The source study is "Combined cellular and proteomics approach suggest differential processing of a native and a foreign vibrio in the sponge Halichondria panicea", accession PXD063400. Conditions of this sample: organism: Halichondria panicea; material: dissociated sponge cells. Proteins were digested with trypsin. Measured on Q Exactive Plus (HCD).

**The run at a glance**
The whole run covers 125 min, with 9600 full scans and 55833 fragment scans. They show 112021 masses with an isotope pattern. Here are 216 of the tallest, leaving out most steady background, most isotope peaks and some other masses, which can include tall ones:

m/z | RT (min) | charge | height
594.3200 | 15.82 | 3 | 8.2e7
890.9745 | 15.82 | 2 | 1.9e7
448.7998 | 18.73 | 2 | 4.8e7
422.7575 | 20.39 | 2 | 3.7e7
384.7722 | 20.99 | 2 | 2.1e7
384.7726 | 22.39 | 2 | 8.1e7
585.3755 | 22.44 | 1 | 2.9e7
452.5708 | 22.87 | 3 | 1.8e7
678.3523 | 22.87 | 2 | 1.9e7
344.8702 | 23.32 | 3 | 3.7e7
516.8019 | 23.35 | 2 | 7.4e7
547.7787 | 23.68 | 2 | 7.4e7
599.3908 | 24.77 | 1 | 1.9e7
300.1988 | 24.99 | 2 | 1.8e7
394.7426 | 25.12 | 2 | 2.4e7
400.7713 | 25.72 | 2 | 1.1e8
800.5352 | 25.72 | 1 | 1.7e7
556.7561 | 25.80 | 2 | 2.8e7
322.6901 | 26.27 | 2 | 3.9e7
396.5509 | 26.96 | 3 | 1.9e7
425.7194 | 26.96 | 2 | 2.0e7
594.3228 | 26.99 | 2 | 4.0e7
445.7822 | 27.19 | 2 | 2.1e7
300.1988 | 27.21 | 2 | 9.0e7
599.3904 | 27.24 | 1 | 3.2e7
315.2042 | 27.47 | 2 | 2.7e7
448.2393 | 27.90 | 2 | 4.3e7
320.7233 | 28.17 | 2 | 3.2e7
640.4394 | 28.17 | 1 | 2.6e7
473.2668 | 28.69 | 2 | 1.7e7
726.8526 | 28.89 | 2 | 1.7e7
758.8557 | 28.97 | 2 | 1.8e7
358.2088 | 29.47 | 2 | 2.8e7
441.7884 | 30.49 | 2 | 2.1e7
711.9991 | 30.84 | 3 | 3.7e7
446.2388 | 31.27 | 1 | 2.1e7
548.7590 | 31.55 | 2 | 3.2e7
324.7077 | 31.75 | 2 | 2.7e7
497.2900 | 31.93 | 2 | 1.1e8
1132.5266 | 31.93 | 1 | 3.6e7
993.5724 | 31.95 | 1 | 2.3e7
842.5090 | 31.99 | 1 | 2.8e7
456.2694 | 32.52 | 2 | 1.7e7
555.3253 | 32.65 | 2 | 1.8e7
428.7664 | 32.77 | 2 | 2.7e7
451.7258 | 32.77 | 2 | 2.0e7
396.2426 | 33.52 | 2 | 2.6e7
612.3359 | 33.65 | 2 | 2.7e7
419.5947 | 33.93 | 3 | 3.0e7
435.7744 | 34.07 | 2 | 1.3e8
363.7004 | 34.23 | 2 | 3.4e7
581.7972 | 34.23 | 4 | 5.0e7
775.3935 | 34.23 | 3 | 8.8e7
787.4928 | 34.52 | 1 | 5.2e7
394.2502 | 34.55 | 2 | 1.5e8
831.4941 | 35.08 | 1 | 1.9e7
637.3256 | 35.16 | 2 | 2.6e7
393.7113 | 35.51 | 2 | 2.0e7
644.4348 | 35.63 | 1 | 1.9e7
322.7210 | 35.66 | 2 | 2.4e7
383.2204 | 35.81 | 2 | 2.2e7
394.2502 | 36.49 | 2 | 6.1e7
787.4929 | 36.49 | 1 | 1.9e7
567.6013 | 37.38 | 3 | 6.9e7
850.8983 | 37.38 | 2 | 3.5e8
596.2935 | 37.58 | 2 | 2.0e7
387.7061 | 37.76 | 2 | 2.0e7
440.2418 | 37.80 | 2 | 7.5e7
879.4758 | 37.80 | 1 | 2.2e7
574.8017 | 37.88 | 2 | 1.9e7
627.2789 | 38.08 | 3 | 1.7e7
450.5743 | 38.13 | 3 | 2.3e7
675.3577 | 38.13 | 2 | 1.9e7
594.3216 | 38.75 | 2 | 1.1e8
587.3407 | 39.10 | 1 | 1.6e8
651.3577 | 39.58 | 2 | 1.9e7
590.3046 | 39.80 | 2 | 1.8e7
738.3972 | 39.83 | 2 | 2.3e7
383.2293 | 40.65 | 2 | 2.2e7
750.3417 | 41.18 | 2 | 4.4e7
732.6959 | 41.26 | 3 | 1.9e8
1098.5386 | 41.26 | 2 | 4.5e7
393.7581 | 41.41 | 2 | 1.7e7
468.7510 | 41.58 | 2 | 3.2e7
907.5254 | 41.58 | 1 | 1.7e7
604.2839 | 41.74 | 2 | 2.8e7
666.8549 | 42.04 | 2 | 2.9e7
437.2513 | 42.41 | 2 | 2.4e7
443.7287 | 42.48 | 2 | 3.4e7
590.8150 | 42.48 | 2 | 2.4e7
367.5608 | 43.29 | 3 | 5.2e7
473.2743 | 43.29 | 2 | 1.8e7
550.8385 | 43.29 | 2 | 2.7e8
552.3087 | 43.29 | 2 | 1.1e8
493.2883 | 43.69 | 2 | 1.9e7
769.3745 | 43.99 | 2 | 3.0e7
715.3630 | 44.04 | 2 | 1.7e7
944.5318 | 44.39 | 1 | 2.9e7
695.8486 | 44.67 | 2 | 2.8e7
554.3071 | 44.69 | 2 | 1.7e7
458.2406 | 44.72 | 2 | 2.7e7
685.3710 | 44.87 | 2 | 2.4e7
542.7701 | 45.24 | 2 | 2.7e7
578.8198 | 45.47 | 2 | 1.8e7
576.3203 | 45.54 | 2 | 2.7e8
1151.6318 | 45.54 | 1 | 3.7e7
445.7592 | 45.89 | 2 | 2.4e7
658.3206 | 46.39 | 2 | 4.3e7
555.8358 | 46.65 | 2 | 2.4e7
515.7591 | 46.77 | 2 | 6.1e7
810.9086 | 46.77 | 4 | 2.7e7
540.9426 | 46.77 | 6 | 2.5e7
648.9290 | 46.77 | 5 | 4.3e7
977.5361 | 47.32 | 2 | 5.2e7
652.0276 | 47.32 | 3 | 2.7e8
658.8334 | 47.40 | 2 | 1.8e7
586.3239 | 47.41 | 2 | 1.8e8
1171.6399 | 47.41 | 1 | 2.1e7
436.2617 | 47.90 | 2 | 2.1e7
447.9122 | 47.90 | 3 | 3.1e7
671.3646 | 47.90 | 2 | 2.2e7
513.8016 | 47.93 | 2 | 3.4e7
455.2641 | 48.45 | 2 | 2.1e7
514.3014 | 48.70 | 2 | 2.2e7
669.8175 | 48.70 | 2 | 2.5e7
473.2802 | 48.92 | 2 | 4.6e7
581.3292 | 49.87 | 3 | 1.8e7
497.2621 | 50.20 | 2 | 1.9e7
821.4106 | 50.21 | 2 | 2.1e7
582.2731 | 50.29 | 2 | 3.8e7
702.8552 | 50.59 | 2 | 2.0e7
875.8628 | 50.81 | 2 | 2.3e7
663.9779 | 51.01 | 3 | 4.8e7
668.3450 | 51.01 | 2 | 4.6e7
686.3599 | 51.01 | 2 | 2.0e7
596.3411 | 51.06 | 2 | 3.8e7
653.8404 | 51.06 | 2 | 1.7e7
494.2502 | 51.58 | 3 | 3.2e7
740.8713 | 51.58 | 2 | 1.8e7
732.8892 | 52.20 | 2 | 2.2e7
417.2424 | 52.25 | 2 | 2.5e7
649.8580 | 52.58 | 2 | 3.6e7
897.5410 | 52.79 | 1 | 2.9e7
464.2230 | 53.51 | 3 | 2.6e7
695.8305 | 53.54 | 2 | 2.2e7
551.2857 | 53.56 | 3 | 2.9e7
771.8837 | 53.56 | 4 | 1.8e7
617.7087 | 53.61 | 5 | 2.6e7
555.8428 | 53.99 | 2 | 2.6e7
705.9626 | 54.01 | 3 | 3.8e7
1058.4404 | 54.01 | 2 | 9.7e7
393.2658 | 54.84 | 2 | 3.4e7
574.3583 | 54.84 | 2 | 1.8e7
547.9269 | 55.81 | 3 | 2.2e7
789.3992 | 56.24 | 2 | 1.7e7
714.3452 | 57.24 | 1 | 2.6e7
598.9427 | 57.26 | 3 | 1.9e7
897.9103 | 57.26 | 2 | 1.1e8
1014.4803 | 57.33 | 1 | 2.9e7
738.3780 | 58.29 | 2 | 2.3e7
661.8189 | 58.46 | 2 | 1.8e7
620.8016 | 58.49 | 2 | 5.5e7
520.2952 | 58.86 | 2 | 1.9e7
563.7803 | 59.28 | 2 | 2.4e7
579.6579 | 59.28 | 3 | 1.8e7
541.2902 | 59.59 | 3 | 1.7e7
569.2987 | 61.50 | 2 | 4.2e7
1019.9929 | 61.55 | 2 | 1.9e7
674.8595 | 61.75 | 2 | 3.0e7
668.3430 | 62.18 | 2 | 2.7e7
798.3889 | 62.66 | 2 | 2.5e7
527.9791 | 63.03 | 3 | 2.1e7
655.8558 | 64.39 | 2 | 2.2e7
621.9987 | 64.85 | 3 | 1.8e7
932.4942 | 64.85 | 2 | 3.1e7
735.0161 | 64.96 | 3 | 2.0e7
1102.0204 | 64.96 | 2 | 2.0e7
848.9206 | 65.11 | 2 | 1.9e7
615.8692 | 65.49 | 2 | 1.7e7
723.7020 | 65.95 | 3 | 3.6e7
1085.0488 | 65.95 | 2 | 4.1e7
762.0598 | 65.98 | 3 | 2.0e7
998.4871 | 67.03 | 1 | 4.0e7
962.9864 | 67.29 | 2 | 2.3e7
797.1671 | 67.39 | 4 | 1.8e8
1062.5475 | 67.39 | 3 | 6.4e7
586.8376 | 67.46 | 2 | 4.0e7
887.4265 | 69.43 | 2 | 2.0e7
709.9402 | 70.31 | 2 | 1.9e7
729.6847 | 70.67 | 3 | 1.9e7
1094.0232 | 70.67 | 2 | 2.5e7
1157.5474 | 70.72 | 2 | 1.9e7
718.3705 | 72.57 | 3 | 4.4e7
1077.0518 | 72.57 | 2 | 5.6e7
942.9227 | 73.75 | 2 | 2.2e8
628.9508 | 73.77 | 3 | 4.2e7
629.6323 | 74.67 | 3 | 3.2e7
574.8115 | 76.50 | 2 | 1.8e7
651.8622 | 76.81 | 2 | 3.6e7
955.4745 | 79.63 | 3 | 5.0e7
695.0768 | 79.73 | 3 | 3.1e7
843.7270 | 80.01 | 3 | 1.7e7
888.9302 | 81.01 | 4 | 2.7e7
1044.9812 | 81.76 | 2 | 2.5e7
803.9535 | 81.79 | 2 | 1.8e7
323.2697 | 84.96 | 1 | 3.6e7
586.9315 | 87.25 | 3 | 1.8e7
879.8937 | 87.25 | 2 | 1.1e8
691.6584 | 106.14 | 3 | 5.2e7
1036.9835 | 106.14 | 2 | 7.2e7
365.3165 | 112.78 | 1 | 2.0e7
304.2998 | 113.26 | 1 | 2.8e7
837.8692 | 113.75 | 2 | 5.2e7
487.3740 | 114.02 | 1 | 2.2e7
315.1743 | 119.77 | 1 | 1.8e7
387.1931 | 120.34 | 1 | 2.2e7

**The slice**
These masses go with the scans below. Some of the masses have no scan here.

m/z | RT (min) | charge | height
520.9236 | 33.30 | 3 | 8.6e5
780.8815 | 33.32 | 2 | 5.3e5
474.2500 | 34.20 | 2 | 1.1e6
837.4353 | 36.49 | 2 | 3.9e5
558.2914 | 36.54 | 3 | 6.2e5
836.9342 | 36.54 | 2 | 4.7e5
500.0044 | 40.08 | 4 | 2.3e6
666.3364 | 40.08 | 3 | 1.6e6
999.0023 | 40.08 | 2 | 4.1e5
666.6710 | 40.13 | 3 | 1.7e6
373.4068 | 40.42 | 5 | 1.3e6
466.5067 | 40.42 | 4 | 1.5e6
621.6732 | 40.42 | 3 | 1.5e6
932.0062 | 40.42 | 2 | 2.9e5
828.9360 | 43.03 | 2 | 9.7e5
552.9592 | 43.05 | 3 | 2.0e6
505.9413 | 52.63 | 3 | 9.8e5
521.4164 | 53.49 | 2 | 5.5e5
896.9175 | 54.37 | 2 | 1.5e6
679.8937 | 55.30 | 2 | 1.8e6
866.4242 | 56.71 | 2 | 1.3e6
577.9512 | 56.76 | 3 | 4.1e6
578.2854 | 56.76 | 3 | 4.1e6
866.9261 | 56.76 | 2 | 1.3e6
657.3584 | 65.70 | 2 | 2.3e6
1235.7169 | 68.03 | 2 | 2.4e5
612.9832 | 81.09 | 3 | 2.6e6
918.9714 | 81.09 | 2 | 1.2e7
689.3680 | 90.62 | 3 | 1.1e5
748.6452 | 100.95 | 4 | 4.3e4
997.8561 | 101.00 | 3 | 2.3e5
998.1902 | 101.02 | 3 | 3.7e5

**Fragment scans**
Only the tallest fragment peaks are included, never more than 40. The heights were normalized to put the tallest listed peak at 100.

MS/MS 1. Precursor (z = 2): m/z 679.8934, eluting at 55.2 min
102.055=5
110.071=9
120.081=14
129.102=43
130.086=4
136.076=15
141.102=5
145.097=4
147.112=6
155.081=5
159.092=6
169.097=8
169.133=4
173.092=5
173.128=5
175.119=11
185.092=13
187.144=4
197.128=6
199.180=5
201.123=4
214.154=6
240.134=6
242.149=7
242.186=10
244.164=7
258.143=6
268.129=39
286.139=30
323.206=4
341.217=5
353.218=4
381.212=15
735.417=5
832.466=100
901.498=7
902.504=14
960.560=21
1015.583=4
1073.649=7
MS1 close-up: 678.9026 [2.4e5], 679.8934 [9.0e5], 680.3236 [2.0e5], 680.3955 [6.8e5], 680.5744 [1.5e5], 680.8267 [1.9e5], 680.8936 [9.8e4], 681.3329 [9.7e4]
Proposed sequence: (+42.01)-AATLKPYLNAVR (prob. 0.99)
Labelled peaks: imm. Y (136.076), int AT-CO (145.097), int AT-H2O (155.081), int AT (173.092), y1 (175.119), b2 (185.092), int LK (242.186), a3 (258.143), b3-H2O (268.129), b3 (286.139), b4-H2O (381.212), y6 (735.417), y7 (832.466), y8 (960.560), y9 (1073.649)

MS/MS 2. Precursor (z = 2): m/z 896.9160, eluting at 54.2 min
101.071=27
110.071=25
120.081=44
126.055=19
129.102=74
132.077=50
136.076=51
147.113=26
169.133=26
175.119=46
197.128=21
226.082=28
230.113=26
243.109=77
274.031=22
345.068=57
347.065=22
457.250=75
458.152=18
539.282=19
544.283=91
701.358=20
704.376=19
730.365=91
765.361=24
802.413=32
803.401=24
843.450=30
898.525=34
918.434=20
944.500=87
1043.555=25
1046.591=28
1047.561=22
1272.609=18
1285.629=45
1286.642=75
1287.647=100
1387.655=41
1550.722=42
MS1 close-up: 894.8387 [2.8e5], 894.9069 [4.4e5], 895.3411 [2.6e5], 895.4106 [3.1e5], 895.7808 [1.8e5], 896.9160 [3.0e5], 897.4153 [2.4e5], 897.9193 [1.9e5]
Proposed sequence: not identified

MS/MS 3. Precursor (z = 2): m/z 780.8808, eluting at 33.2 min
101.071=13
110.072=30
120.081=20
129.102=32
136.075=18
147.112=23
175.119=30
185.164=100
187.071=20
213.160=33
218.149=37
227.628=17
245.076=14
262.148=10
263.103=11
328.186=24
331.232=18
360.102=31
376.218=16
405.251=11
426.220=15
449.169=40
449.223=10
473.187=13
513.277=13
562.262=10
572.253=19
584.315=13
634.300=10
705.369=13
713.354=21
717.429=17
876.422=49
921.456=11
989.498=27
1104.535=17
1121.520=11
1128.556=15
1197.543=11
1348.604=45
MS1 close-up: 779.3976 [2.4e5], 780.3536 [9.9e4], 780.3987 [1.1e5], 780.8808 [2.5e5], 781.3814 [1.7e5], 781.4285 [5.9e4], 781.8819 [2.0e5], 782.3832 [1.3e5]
Proposed sequence: VIDEDIYEAHTGAK (prob. 0.99)
Labelled peaks: imm. H (110.072), y1-H2O (129.102), imm. Y (136.075), y1 (147.112), a2 (185.164), b2 (213.160), y2 (218.149), int DE (245.076), b3 (328.186), int DED (360.102), y4 (376.218), int IDED (473.187), y5 (513.277), b5 (572.253), y6 (584.315), y7 (713.354), y8 (876.422), y9 (989.498), y10 (1104.535), y12 (1348.604)

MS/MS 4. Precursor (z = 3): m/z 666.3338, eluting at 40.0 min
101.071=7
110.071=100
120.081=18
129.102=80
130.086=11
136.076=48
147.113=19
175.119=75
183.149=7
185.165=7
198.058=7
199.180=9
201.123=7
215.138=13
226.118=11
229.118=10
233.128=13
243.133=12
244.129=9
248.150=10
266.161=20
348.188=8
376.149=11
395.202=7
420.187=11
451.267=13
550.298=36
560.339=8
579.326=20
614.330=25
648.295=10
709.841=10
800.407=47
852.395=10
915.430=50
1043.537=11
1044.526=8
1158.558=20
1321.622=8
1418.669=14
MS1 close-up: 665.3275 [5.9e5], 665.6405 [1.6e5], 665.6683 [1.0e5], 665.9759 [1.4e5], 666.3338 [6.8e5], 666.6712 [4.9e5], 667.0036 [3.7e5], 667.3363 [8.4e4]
Proposed sequence: HKELAPYDKDWYYIR (prob. 0.98)
Labelled peaks: imm. H (110.071), imm. Y (136.076), y1 (175.119), int EL-CO (215.138), int EL (243.133), int DK (244.129), b2-H2O (248.150), b2 (266.161), int PYD (376.149), b3 (395.202), y3 (451.267), b5 (579.326), y4 (614.330), y10++ (709.841), y5 (800.407), y6 (915.430), y7 (1043.537), y8 (1158.558), y9 (1321.622), y10 (1418.669)

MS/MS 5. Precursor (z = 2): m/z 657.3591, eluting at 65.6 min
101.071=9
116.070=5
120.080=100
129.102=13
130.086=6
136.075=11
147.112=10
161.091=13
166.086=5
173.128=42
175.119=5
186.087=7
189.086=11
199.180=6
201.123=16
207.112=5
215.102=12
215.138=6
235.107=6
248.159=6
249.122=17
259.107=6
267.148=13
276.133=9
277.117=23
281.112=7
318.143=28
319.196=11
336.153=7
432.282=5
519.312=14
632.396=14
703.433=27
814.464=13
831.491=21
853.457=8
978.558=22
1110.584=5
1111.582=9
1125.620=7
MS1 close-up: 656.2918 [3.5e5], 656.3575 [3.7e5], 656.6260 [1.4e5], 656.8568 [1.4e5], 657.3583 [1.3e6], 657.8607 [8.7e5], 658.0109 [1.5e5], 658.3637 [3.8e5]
Proposed sequence: TSFFQALSIATK (prob. 0.85); TSFFQALGITTK (prob. 0.10)
More than one peptide fits the precursor and some of the fragments.
Labelled peaks (first sequence): imm. Q (101.071), imm. F (120.080), y1-H2O (129.102), y1-NH3 (130.086), y1 (147.112), a2 (161.091), int LS-CO (173.128), b2 (189.086), int LS (201.123), int SF-CO (207.112), int SF (235.107), y2 (248.159), int FQ (276.133), b3-H2O (318.143), y3 (319.196), b3 (336.153), y4 (432.282), y5 (519.312), y6 (632.396), y7 (703.433), y8-NH3 (814.464), y8 (831.491), y9 (978.558), y10 (1125.620)

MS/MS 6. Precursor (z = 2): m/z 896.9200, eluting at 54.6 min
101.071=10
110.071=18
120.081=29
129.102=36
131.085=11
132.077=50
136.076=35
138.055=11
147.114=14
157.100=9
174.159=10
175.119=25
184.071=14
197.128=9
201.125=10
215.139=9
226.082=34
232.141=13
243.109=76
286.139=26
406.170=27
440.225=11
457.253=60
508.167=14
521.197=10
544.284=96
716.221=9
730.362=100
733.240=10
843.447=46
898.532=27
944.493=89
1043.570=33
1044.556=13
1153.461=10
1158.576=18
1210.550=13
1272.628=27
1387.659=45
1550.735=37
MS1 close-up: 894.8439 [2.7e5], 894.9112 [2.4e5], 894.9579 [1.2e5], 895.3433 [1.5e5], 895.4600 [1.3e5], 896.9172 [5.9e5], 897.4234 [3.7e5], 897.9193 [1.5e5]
Proposed sequence: no reliable match

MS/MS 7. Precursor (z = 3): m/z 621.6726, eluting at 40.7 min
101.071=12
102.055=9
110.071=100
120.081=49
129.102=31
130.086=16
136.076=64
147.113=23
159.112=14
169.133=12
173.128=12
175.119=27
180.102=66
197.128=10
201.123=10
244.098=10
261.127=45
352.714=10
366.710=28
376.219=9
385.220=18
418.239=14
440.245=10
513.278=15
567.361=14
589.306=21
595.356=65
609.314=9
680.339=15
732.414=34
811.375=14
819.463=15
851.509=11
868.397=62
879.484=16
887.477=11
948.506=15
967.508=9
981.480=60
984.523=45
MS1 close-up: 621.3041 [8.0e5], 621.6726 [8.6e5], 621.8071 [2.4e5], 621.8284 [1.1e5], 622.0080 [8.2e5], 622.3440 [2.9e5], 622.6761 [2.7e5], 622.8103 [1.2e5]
Proposed sequence: IRDPIHFPNFIHTQK (prob. 0.99)
Labelled peaks: imm. Q (101.071), imm. H (110.071), imm. F (120.081), y1-H2O (129.102), y1-NH3 (130.086), y1 (147.113), y3-NH3++ (180.102), b6++ (366.710), y3 (376.219), b3 (385.220), b7++ (440.245), y4 (513.278), a5 (567.361), b5 (595.356), int PNFIH (609.314), b6 (732.414), b7 (879.484), y7 (887.477), y8-NH3 (967.508), y8 (984.523)

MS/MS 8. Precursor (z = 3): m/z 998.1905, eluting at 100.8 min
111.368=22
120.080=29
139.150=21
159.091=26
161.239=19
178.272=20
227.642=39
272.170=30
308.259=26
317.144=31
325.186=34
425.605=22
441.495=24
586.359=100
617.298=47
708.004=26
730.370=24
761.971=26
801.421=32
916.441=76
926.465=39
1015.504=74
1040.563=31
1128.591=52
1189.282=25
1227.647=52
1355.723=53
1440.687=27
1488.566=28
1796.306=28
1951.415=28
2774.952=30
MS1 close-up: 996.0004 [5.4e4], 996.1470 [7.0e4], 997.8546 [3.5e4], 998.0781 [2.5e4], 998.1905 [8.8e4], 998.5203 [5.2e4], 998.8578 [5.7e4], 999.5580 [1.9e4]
Proposed sequence: HSFEVVNLLTGENPVQVLVDAISNSGPR isolated at M+1 (prob. 0.90)
Labelled peaks: imm. F (120.080), y2 (272.170), int PVQ (325.186), y6 (617.298), y7 (730.370), y8 (801.421), y9 (916.441), b8 (926.465), y10 (1015.504), y11 (1128.591), y12 (1227.647), y13 (1355.723), b13 (1440.687)

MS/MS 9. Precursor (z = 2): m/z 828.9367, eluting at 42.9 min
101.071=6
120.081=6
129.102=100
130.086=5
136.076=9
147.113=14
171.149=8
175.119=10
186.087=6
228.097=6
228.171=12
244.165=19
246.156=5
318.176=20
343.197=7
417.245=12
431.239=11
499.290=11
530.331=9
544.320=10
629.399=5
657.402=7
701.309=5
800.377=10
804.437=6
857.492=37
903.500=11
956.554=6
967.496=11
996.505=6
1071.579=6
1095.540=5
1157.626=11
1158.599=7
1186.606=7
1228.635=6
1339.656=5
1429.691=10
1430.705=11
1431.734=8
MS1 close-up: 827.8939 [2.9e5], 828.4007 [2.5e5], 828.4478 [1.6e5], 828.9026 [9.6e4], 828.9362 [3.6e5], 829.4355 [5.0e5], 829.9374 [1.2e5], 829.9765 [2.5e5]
Proposed sequence: VKDQDDVPMVLVGNK (prob. 0.99)
Labelled peaks: imm. Q (101.071), y1-H2O (129.102), y1-NH3 (130.086), y1 (147.113), b2 (228.171), y3 (318.176), b3 (343.197), y4 (417.245), y5 (530.331), y6 (629.399), b6 (701.309), b7 (800.377), y8 (857.492), y9 (956.554), y10 (1071.579), y11 (1186.606), y13 (1429.691), y13 isotope (1430.705)

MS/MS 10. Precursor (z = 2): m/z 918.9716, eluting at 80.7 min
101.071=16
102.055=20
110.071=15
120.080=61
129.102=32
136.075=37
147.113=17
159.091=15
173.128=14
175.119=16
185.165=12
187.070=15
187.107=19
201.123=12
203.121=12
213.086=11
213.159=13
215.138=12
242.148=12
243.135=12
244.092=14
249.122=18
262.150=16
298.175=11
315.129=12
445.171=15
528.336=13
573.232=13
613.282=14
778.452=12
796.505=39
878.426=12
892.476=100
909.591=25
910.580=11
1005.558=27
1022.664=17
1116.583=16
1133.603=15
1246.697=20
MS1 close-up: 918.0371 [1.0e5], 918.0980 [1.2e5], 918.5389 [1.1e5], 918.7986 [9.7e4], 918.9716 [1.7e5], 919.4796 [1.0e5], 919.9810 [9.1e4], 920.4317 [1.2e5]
Proposed sequence: EFADQLQIPFLETSAK (prob. 0.90)
Labelled peaks: imm. Q (101.071), a1 (102.055), imm. F (120.080), y1-H2O (129.102), y1 (147.113), int AD (187.070), y2-NH3 (201.123), int LE-CO (215.138), int QL (242.148), int LE (243.135), int DQ (244.092), a2 (249.122), int ADQ (315.129), b4-H2O (445.171), b5-H2O (573.232), y8 (892.476), y9 (1005.558), y10-NH3 (1116.583), y10 (1133.603), y11 (1246.697)

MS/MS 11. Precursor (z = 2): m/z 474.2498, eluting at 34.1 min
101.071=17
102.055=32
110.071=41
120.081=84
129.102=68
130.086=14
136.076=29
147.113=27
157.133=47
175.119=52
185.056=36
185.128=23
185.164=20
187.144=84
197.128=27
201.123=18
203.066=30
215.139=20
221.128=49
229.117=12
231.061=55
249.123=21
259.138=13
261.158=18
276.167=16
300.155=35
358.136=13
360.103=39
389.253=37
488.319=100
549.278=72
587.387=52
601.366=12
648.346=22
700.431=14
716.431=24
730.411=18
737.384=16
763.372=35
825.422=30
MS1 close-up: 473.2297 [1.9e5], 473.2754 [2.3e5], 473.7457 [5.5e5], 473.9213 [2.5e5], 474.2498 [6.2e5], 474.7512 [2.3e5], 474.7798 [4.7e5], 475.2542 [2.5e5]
Proposed sequence: DDEVVITR isolated at M+1 (prob. 0.99)
Labelled peaks: imm. E (102.055), y1 (175.119), a2 (203.066), b2 (231.061), y2-NH3 (259.138), y2 (276.167), b3 (360.103), y3 (389.253), y4 (488.319), y5 (587.387), y6 (716.431)

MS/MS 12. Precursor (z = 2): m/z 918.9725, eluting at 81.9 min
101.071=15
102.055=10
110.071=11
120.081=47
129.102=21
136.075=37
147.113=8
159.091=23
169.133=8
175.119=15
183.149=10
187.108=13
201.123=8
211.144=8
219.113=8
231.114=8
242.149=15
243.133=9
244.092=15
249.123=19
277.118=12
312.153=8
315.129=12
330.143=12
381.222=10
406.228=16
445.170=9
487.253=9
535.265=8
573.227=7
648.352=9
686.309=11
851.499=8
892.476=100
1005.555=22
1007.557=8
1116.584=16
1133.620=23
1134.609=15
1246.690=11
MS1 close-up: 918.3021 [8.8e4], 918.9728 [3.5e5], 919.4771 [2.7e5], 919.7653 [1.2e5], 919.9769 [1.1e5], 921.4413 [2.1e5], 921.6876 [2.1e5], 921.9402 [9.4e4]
The same precursor as scan 10. Recurring here: that scan's y1, y8, y9, y10 and y11.
Proposed sequence: EFADQLQIPFLETSAK (prob. 0.99)
Labelled peaks: imm. Q (101.071), a1 (102.055), imm. F (120.081), y1-H2O (129.102), y1 (147.113), int IP-CO (183.149), y2-NH3 (201.123), int IP (211.144), int FA (219.113), int QL (242.149), int LE (243.133), int DQ (244.092), a2 (249.123), b2 (277.118), int ADQ (315.129), b3-H2O (330.143), y4 (406.228), b4-H2O (445.170), int PFLE (487.253), y5 (535.265), b5-H2O (573.227), y6 (648.352), b6-H2O (686.309), y8 (892.476), y9 (1005.555), y10-NH3 (1116.584), y10 (1133.620), y11 (1246.690)

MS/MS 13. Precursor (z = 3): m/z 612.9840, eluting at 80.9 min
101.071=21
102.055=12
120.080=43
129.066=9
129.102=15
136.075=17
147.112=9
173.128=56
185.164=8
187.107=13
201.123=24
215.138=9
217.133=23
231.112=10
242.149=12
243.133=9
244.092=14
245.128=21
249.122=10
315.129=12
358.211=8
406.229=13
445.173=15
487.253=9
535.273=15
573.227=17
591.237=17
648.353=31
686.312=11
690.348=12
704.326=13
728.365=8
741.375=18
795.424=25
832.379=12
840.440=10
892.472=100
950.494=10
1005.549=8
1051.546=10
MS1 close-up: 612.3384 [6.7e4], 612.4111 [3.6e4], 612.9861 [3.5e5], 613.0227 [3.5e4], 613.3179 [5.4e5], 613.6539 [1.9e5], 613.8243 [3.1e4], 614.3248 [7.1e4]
Same neutral mass as scan 12, in a different charge state. Shared peaks include scan 12's y1, y4, y5, y6, y8 and y9.
Proposed sequence: EFADQLQIPFLETSAK (prob. 0.99)
Labelled peaks: imm. Q (101.071), a1 (102.055), imm. F (120.080), y1-H2O (129.102), y1 (147.112), y2-NH3 (201.123), int LE-CO (215.138), int PF-CO (217.133), int QL (242.149), int LE (243.133), int DQ (244.092), int PF (245.128), a2 (249.122), int ADQ (315.129), int IPF (358.211), y4 (406.229), b4-H2O (445.173), int PFLE (487.253), y5 (535.273), b5-H2O (573.227), b5 (591.237), y6 (648.353), b6-H2O (686.312), b6 (704.326), y7 (795.424), b7 (832.379), y8 (892.472), y9 (1005.549)

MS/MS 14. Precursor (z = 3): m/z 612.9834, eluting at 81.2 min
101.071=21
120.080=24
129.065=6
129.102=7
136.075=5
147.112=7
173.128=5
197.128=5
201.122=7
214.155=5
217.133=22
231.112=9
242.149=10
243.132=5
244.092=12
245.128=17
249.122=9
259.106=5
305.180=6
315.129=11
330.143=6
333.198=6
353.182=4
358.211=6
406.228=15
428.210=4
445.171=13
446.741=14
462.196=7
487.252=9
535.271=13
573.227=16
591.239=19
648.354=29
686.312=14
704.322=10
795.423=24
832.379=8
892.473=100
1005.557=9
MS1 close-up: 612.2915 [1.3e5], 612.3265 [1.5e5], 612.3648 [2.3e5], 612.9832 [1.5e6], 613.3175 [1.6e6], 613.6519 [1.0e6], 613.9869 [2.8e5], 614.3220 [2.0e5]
Same neutral mass as scan 10, at another charge and at about the same time. Recurring here: that scan's y1, y8 and y9.
Proposed sequence: EFADQLQIPFLETSAK (prob. 0.99)
Labelled peaks: imm. Q (101.071), imm. F (120.080), y1-H2O (129.102), y1 (147.112), y2-NH3 (201.122), int QL-CO (214.155), int PF-CO (217.133), int QL (242.149), int LE (243.132), int DQ (244.092), int PF (245.128), a2 (249.122), b2-H2O (259.106), y3 (305.180), int ADQ (315.129), b3-H2O (330.143), int IPF (358.211), y4 (406.228), int ADQL (428.210), b4-H2O (445.171), y8++ (446.741), int FADQ (462.196), int PFLE (487.252), y5 (535.271), b5-H2O (573.227), b5 (591.239), y6 (648.354), b6-H2O (686.312), b6 (704.322), y7 (795.423), b7 (832.379), y8 (892.473), y9 (1005.557)

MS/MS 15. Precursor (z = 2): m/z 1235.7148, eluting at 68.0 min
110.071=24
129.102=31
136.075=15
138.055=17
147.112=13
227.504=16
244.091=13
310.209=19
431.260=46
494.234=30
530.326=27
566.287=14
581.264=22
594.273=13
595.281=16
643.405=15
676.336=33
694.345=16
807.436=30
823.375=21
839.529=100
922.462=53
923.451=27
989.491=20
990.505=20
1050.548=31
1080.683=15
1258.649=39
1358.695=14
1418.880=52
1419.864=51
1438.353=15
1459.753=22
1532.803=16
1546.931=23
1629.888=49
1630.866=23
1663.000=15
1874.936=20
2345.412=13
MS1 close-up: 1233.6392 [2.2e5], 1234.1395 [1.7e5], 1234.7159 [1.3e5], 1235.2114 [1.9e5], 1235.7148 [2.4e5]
Proposed sequence: NELHSLLDKPQLAGIPVLVLGNK isolated at M+2 (prob. 0.95); NELHSLLDKPQ(+0.98)LAGIPVLVLGNK isolated at M+1 (prob. 0.05)
The extra dalton could be deamidation or an isotope peak.
Labelled peaks (first sequence): imm. H (110.071), y1-H2O (129.102), y1 (147.112), b2 (244.091), int IPV (310.209), y4 (431.260), b4 (494.234), y5 (530.326), b5 (581.264), y6 (643.405), b6-H2O (676.336), b6 (694.345), b7 (807.436), y8 (839.529), b8 (922.462), b9 (1050.548), y11 (1080.683), b11-NH3 (1258.649), y14 (1418.880), b15 (1629.888)

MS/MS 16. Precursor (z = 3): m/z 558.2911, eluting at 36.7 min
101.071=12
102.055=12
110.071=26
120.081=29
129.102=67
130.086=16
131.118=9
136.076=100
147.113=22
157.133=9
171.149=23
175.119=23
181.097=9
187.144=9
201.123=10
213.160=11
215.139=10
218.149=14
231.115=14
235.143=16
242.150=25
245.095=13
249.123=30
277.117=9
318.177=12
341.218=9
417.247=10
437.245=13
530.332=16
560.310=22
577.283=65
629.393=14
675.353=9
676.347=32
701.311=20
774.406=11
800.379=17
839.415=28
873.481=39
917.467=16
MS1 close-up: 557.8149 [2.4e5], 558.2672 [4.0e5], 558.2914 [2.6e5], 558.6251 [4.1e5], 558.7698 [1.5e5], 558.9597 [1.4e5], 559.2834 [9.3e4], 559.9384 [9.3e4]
Against scan 9, the neutral mass is about 15.99 Da heavier. The peaks in common include that scan's b6, b7, y1, y3, y4, y5 and y6. Moved by the same mass: scan 9's y8 to 873.481.
Proposed sequence: VKDQDDVPM(+15.99)VLVGNK (prob. 0.98)
Labelled peaks: imm. Q (101.071), y1-H2O (129.102), y1-NH3 (130.086), y1 (147.113), y3 (318.177), y4 (417.247), y8++ (437.245), y5 (530.332), y6 (629.393), b6 (701.311), b7 (800.379), y8 (873.481)

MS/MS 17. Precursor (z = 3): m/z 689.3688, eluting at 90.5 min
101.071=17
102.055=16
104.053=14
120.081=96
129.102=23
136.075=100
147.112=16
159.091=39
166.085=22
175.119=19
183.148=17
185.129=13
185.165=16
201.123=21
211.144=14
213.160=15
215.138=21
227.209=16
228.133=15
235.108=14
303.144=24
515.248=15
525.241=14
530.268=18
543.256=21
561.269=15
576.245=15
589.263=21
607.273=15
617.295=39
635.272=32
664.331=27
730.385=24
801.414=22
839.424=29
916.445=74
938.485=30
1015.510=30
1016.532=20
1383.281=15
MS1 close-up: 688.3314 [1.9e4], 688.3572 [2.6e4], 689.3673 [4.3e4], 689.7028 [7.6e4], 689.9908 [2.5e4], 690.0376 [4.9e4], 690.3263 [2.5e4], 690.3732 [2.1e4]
Proposed sequence: LTGENPVQVLVDAISNSGPR (prob. 0.99)
Labelled peaks: imm. Q (101.071), imm. E (102.055), y1 (175.119), b2 (215.138), b5 (515.248), y5 (530.268), y6 (617.295), y7 (730.385), y8 (801.414), b8 (839.424), y9 (916.445), b9 (938.485), y10 (1015.510)

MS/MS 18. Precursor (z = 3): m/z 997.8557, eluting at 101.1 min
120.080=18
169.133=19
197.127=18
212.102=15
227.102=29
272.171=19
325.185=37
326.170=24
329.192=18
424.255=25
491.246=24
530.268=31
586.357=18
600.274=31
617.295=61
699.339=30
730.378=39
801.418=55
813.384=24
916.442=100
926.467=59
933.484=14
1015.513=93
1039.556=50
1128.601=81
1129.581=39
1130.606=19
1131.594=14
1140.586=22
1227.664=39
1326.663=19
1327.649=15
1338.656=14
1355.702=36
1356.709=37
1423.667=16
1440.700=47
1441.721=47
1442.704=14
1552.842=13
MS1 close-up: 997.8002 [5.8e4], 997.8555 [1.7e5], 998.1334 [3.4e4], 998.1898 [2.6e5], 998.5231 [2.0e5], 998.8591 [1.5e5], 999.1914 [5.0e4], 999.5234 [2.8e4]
Compared with scan 17, the neutral mass is about 925.46 Da heavier. Recurring here: scan 17's y5, y6, y7, y8, y9 and y10. Shifted by that mass: that scan's b2 to 1140.586 (b10 here), b5 to 1440.700 (b13 here).
Proposed sequence: HSFEVVNLLTGENPVQVLVDAISNSGPR (prob. 0.99)
Labelled peaks: imm. F (120.080), int PV-CO (169.133), int PV (197.127), int NP (212.102), y2 (272.171), int PVQ (325.185), y3 (329.192), int PVQV (424.255), y5 (530.268), b5 (600.274), y6 (617.295), b6 (699.339), y7 (730.378), y8 (801.418), b7 (813.384), y9 (916.442), b8 (926.467), y10 (1015.513), b9 (1039.556), y11 (1128.601), b21++ (1131.594), b10 (1140.586), y12 (1227.664), b12 (1326.663), y13 (1355.702), y13 isotope (1356.709), b13-NH3 (1423.667), b13 (1440.700)

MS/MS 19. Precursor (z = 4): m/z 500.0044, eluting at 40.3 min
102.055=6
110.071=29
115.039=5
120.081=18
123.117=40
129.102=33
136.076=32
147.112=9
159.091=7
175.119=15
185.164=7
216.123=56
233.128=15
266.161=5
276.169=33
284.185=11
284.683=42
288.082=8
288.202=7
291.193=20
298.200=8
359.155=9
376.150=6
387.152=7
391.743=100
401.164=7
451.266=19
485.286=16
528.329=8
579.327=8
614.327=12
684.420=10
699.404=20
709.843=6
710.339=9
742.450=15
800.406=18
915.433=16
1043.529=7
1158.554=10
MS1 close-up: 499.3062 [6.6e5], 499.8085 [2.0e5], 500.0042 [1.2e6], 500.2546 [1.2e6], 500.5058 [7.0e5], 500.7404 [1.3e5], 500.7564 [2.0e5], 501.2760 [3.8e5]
The same neutral mass as scan 4, at another charge and at about the same time. Recurring here: that scan's y1, y3, y4, y5, y6, y7, y8 and y10++.
Proposed sequence: HKELAPYDKDWYYIR (prob. 0.99)
Labelled peaks: imm. E (102.055), imm. H (110.071), imm. Y (136.076), imm. W (159.091), y1 (175.119), b2 (266.161), y2 (288.202), int DKD (359.155), int PYD (376.150), y3 (451.266), b5 (579.327), y4 (614.327), y10++ (709.843), y10++ isotope (710.339), y5 (800.406), y6 (915.433), y7 (1043.529), y8 (1158.554)

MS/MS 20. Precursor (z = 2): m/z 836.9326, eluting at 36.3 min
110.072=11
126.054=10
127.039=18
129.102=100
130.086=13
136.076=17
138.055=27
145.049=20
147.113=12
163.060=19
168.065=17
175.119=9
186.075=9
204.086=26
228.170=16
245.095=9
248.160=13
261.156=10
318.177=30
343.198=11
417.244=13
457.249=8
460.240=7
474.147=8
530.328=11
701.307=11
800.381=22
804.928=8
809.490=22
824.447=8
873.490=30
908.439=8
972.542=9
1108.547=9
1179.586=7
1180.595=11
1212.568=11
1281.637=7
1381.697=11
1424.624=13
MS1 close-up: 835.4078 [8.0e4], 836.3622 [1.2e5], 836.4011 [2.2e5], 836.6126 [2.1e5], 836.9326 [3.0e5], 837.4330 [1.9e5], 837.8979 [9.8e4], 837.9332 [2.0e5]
The same neutral mass as scan 16, at another charge and at about the same time. Shared peaks include that scan's b6, b7, y1, y3, y4, y5 and y8.
Proposed sequence: VKDQDDVPM(+15.99)VLVGNK (prob. 0.98)
Labelled peaks: y1-H2O (129.102), y1-NH3 (130.086), y1 (147.113), b2 (228.170), y2 (261.156), y3 (318.177), b3 (343.198), y4 (417.244), int PM(+15.99)VL (457.249), int DQDD (474.147), y5 (530.328), b6 (701.307), b7 (800.381), parent-CH4SO++ (804.928), y8-CH4SO (809.490), y8 (873.490), y9 (972.542), y13-CH4SO (1381.697)

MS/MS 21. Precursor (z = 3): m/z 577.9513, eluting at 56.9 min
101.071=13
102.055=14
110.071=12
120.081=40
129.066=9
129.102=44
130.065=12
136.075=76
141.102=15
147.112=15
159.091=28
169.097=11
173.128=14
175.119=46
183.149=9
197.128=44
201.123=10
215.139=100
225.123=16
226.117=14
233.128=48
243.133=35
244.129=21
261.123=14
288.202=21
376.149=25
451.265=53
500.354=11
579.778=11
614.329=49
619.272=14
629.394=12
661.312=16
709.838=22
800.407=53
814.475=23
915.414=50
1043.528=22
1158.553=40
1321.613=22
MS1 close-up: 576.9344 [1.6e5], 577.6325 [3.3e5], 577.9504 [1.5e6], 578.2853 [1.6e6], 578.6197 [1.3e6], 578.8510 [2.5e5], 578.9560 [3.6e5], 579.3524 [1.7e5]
Compared with scan 4, this peptide measures about 265.15 Da lighter. Shared peaks include scan 4's y1, y3, y4, y5, y7, y8, y9 and y10++.
Proposed sequence: ELAPYDKDWYYIR (prob. 0.99)
Labelled peaks: a1 (102.055), imm. Y (136.075), int AP-CO (141.102), imm. W (159.091), int AP (169.097), y1 (175.119), a2 (215.139), b2-H2O (225.123), int PY-CO (233.128), b2 (243.133), int DK (244.129), int PY (261.123), y2 (288.202), int PYD (376.149), y3 (451.265), y8++ (579.778), y4 (614.329), int PYDKD (619.272), y9++ (661.312), y10++ (709.838), y5 (800.407), b8-NH3 (915.414), y7 (1043.528), y8 (1158.553), y9 (1321.613)

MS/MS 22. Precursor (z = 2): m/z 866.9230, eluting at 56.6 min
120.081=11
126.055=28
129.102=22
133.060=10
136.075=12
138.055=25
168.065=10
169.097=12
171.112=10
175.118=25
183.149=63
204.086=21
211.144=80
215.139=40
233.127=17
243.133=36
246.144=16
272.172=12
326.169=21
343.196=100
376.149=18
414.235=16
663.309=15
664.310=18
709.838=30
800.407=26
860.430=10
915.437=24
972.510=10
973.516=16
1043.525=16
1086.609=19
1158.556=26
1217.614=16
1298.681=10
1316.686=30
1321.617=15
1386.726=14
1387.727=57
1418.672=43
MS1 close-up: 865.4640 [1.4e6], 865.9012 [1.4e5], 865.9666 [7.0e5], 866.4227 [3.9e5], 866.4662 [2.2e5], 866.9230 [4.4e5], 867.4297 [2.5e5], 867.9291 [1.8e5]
Proposed sequence: ELAPYDKDWYYIR isolated at M+1 (prob. 0.99)
Labelled peaks: imm. Y (136.075), y1 (175.118), a2 (215.139), b2 (243.133), int PYD (376.149), y10++ (709.838), y5 (800.407), y6 (915.437), y7 (1043.525), y8 (1158.556), y9 (1321.617), y10 (1418.672)

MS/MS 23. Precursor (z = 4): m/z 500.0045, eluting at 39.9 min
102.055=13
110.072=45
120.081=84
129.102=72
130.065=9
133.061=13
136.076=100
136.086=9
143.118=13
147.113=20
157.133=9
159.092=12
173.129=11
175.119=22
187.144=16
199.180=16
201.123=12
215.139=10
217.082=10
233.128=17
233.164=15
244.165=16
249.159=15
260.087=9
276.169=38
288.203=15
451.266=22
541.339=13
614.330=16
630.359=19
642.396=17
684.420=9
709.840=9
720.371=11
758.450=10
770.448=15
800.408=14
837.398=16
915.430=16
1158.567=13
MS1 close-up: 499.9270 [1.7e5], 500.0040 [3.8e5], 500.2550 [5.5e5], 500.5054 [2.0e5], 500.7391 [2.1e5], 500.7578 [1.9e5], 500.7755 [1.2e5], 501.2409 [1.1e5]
Same precursor as scan 19 and at about the same time. Shared peaks include scan 19's y1, y2, y3, y4, y5, y6, y8 and y10++.
Proposed sequence: HKELAPYDKDWYYIR (prob. 0.98)
Labelled peaks: imm. E (102.055), imm. H (110.072), imm. Y (136.076), imm. W (159.092), y1 (175.119), y2 (288.203), y3 (451.266), y4 (614.330), y10++ (709.840), y5 (800.408), y6 (915.430), y8 (1158.567)

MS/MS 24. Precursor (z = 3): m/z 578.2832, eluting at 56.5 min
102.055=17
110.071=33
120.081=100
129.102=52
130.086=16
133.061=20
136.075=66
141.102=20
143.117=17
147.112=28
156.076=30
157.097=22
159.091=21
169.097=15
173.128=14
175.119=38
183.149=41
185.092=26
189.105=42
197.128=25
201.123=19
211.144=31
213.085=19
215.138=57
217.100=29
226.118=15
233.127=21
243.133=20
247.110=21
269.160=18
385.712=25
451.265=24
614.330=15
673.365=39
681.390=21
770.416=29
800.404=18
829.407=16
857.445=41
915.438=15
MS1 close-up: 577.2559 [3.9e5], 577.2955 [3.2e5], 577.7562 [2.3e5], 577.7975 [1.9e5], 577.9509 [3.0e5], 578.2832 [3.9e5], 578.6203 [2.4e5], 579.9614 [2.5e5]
Proposed sequence: ELAPYDKDWYYIR isolated at M+1 (prob. 0.90)
Labelled peaks: a1 (102.055), imm. Y (136.075), imm. W (159.091), y1 (175.119), a2 (215.138), b2 (243.133), y3 (451.265), y4 (614.330), y5 (800.404), y6 (915.438)

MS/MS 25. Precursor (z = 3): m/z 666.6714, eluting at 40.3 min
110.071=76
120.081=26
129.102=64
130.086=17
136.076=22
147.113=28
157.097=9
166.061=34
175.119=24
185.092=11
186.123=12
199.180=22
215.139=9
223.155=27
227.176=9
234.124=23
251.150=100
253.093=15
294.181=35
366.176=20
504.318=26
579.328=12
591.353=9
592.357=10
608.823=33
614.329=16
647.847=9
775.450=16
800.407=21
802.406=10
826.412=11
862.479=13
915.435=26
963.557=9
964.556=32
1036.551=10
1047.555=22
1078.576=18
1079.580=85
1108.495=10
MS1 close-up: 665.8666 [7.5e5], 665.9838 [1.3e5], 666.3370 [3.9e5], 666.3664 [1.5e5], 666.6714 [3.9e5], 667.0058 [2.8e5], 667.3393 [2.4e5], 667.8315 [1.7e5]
Proposed sequence: HKELAPYDKDWYYIR isolated at M+1 (prob. 0.85)
Labelled peaks: imm. H (110.071), imm. Y (136.076), y1 (175.119), b5 (579.328), y4 (614.329), y5 (800.407), y6 (915.435)

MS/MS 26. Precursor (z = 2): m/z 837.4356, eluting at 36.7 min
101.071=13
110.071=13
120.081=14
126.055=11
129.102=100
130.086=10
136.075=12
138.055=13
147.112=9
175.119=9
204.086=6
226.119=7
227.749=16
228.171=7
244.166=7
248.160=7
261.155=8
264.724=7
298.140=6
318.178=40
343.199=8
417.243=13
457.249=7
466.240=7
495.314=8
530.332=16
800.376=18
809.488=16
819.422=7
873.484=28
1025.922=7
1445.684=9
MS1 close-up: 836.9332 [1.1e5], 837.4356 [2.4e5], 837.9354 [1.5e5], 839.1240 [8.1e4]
Proposed sequence: VKDQDDVPM(+15.99)VLVGNK isolated at M+1 (prob. 0.98)
Labelled peaks: imm. Q (101.071), y1-H2O (129.102), y1-NH3 (130.086), y1 (147.112), b2 (228.171), y2 (261.155), y3 (318.178), b3 (343.199), y4 (417.243), int PM(+15.99)VL (457.249), y5 (530.332), b7 (800.376), y8-CH4SO (809.488), y8 (873.484), y13 (1445.684)

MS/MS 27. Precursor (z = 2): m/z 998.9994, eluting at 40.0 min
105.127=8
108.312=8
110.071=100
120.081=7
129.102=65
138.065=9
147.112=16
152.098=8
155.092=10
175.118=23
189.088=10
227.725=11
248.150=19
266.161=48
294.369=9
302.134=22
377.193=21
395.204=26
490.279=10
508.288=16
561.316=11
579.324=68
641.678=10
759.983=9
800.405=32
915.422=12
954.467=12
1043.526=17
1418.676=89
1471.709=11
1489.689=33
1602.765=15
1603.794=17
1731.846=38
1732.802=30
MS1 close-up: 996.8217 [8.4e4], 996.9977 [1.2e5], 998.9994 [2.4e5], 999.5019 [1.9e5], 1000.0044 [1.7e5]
The same neutral mass as scan 19, at another charge and at about the same time. The peaks in common include scan 19's b2, b5, y1, y5, y6 and y7.
Proposed sequence: HKELAPYDKDWYYIR (prob. 0.99)
Labelled peaks: imm. H (110.071), y1 (175.118), b2-H2O (248.150), b2 (266.161), b3-H2O (377.193), b3 (395.204), b4-H2O (490.279), b4 (508.288), b5-H2O (561.316), b5 (579.324), y5 (800.405), y6 (915.422), b8 (954.467), y7 (1043.526), y10 (1418.676), y11-H2O (1471.709), y11 (1489.689), y12 (1602.765), y13 (1731.846)

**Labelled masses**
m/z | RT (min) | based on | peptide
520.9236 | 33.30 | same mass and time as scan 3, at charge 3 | VIDEDIYEAHTGAK
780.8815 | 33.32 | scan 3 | VIDEDIYEAHTGAK
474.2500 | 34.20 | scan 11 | DDEVVITR isolated at M+1
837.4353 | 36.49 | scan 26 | VKDQDDVPM(+15.99)VLVGNK isolated at M+1
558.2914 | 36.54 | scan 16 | VKDQDDVPM(+15.99)VLVGNK
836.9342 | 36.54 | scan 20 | VKDQDDVPM(+15.99)VLVGNK
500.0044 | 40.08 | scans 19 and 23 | HKELAPYDKDWYYIR
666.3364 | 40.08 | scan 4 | HKELAPYDKDWYYIR
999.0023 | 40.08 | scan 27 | HKELAPYDKDWYYIR
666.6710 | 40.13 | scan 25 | HKELAPYDKDWYYIR isolated at M+1
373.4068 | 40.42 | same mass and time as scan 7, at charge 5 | IRDPIHFPNFIHTQK
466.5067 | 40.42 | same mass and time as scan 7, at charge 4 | IRDPIHFPNFIHTQK
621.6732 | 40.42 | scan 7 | IRDPIHFPNFIHTQK
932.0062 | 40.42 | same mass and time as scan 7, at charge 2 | IRDPIHFPNFIHTQK
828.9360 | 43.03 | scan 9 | VKDQDDVPMVLVGNK
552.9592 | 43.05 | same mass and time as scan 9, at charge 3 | VKDQDDVPMVLVGNK
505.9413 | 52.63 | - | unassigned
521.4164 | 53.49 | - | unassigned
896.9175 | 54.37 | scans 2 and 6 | unassigned
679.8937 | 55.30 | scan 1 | (+42.01)-AATLKPYLNAVR
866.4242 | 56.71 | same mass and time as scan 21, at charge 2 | ELAPYDKDWYYIR
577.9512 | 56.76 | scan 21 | ELAPYDKDWYYIR
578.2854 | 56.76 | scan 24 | ELAPYDKDWYYIR isolated at M+1
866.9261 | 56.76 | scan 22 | ELAPYDKDWYYIR isolated at M+1
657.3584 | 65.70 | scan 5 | TSFFQALSIATK
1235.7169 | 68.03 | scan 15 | NELHSLLDKPQLAGIPVLVLGNK isolated at M+2
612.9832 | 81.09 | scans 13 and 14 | EFADQLQIPFLETSAK
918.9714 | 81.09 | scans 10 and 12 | EFADQLQIPFLETSAK
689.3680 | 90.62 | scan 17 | LTGENPVQVLVDAISNSGPR
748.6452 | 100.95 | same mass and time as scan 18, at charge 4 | HSFEVVNLLTGENPVQVLVDAISNSGPR
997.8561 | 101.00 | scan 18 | HSFEVVNLLTGENPVQVLVDAISNSGPR
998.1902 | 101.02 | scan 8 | HSFEVVNLLTGENPVQVLVDAISNSGPR isolated at M+1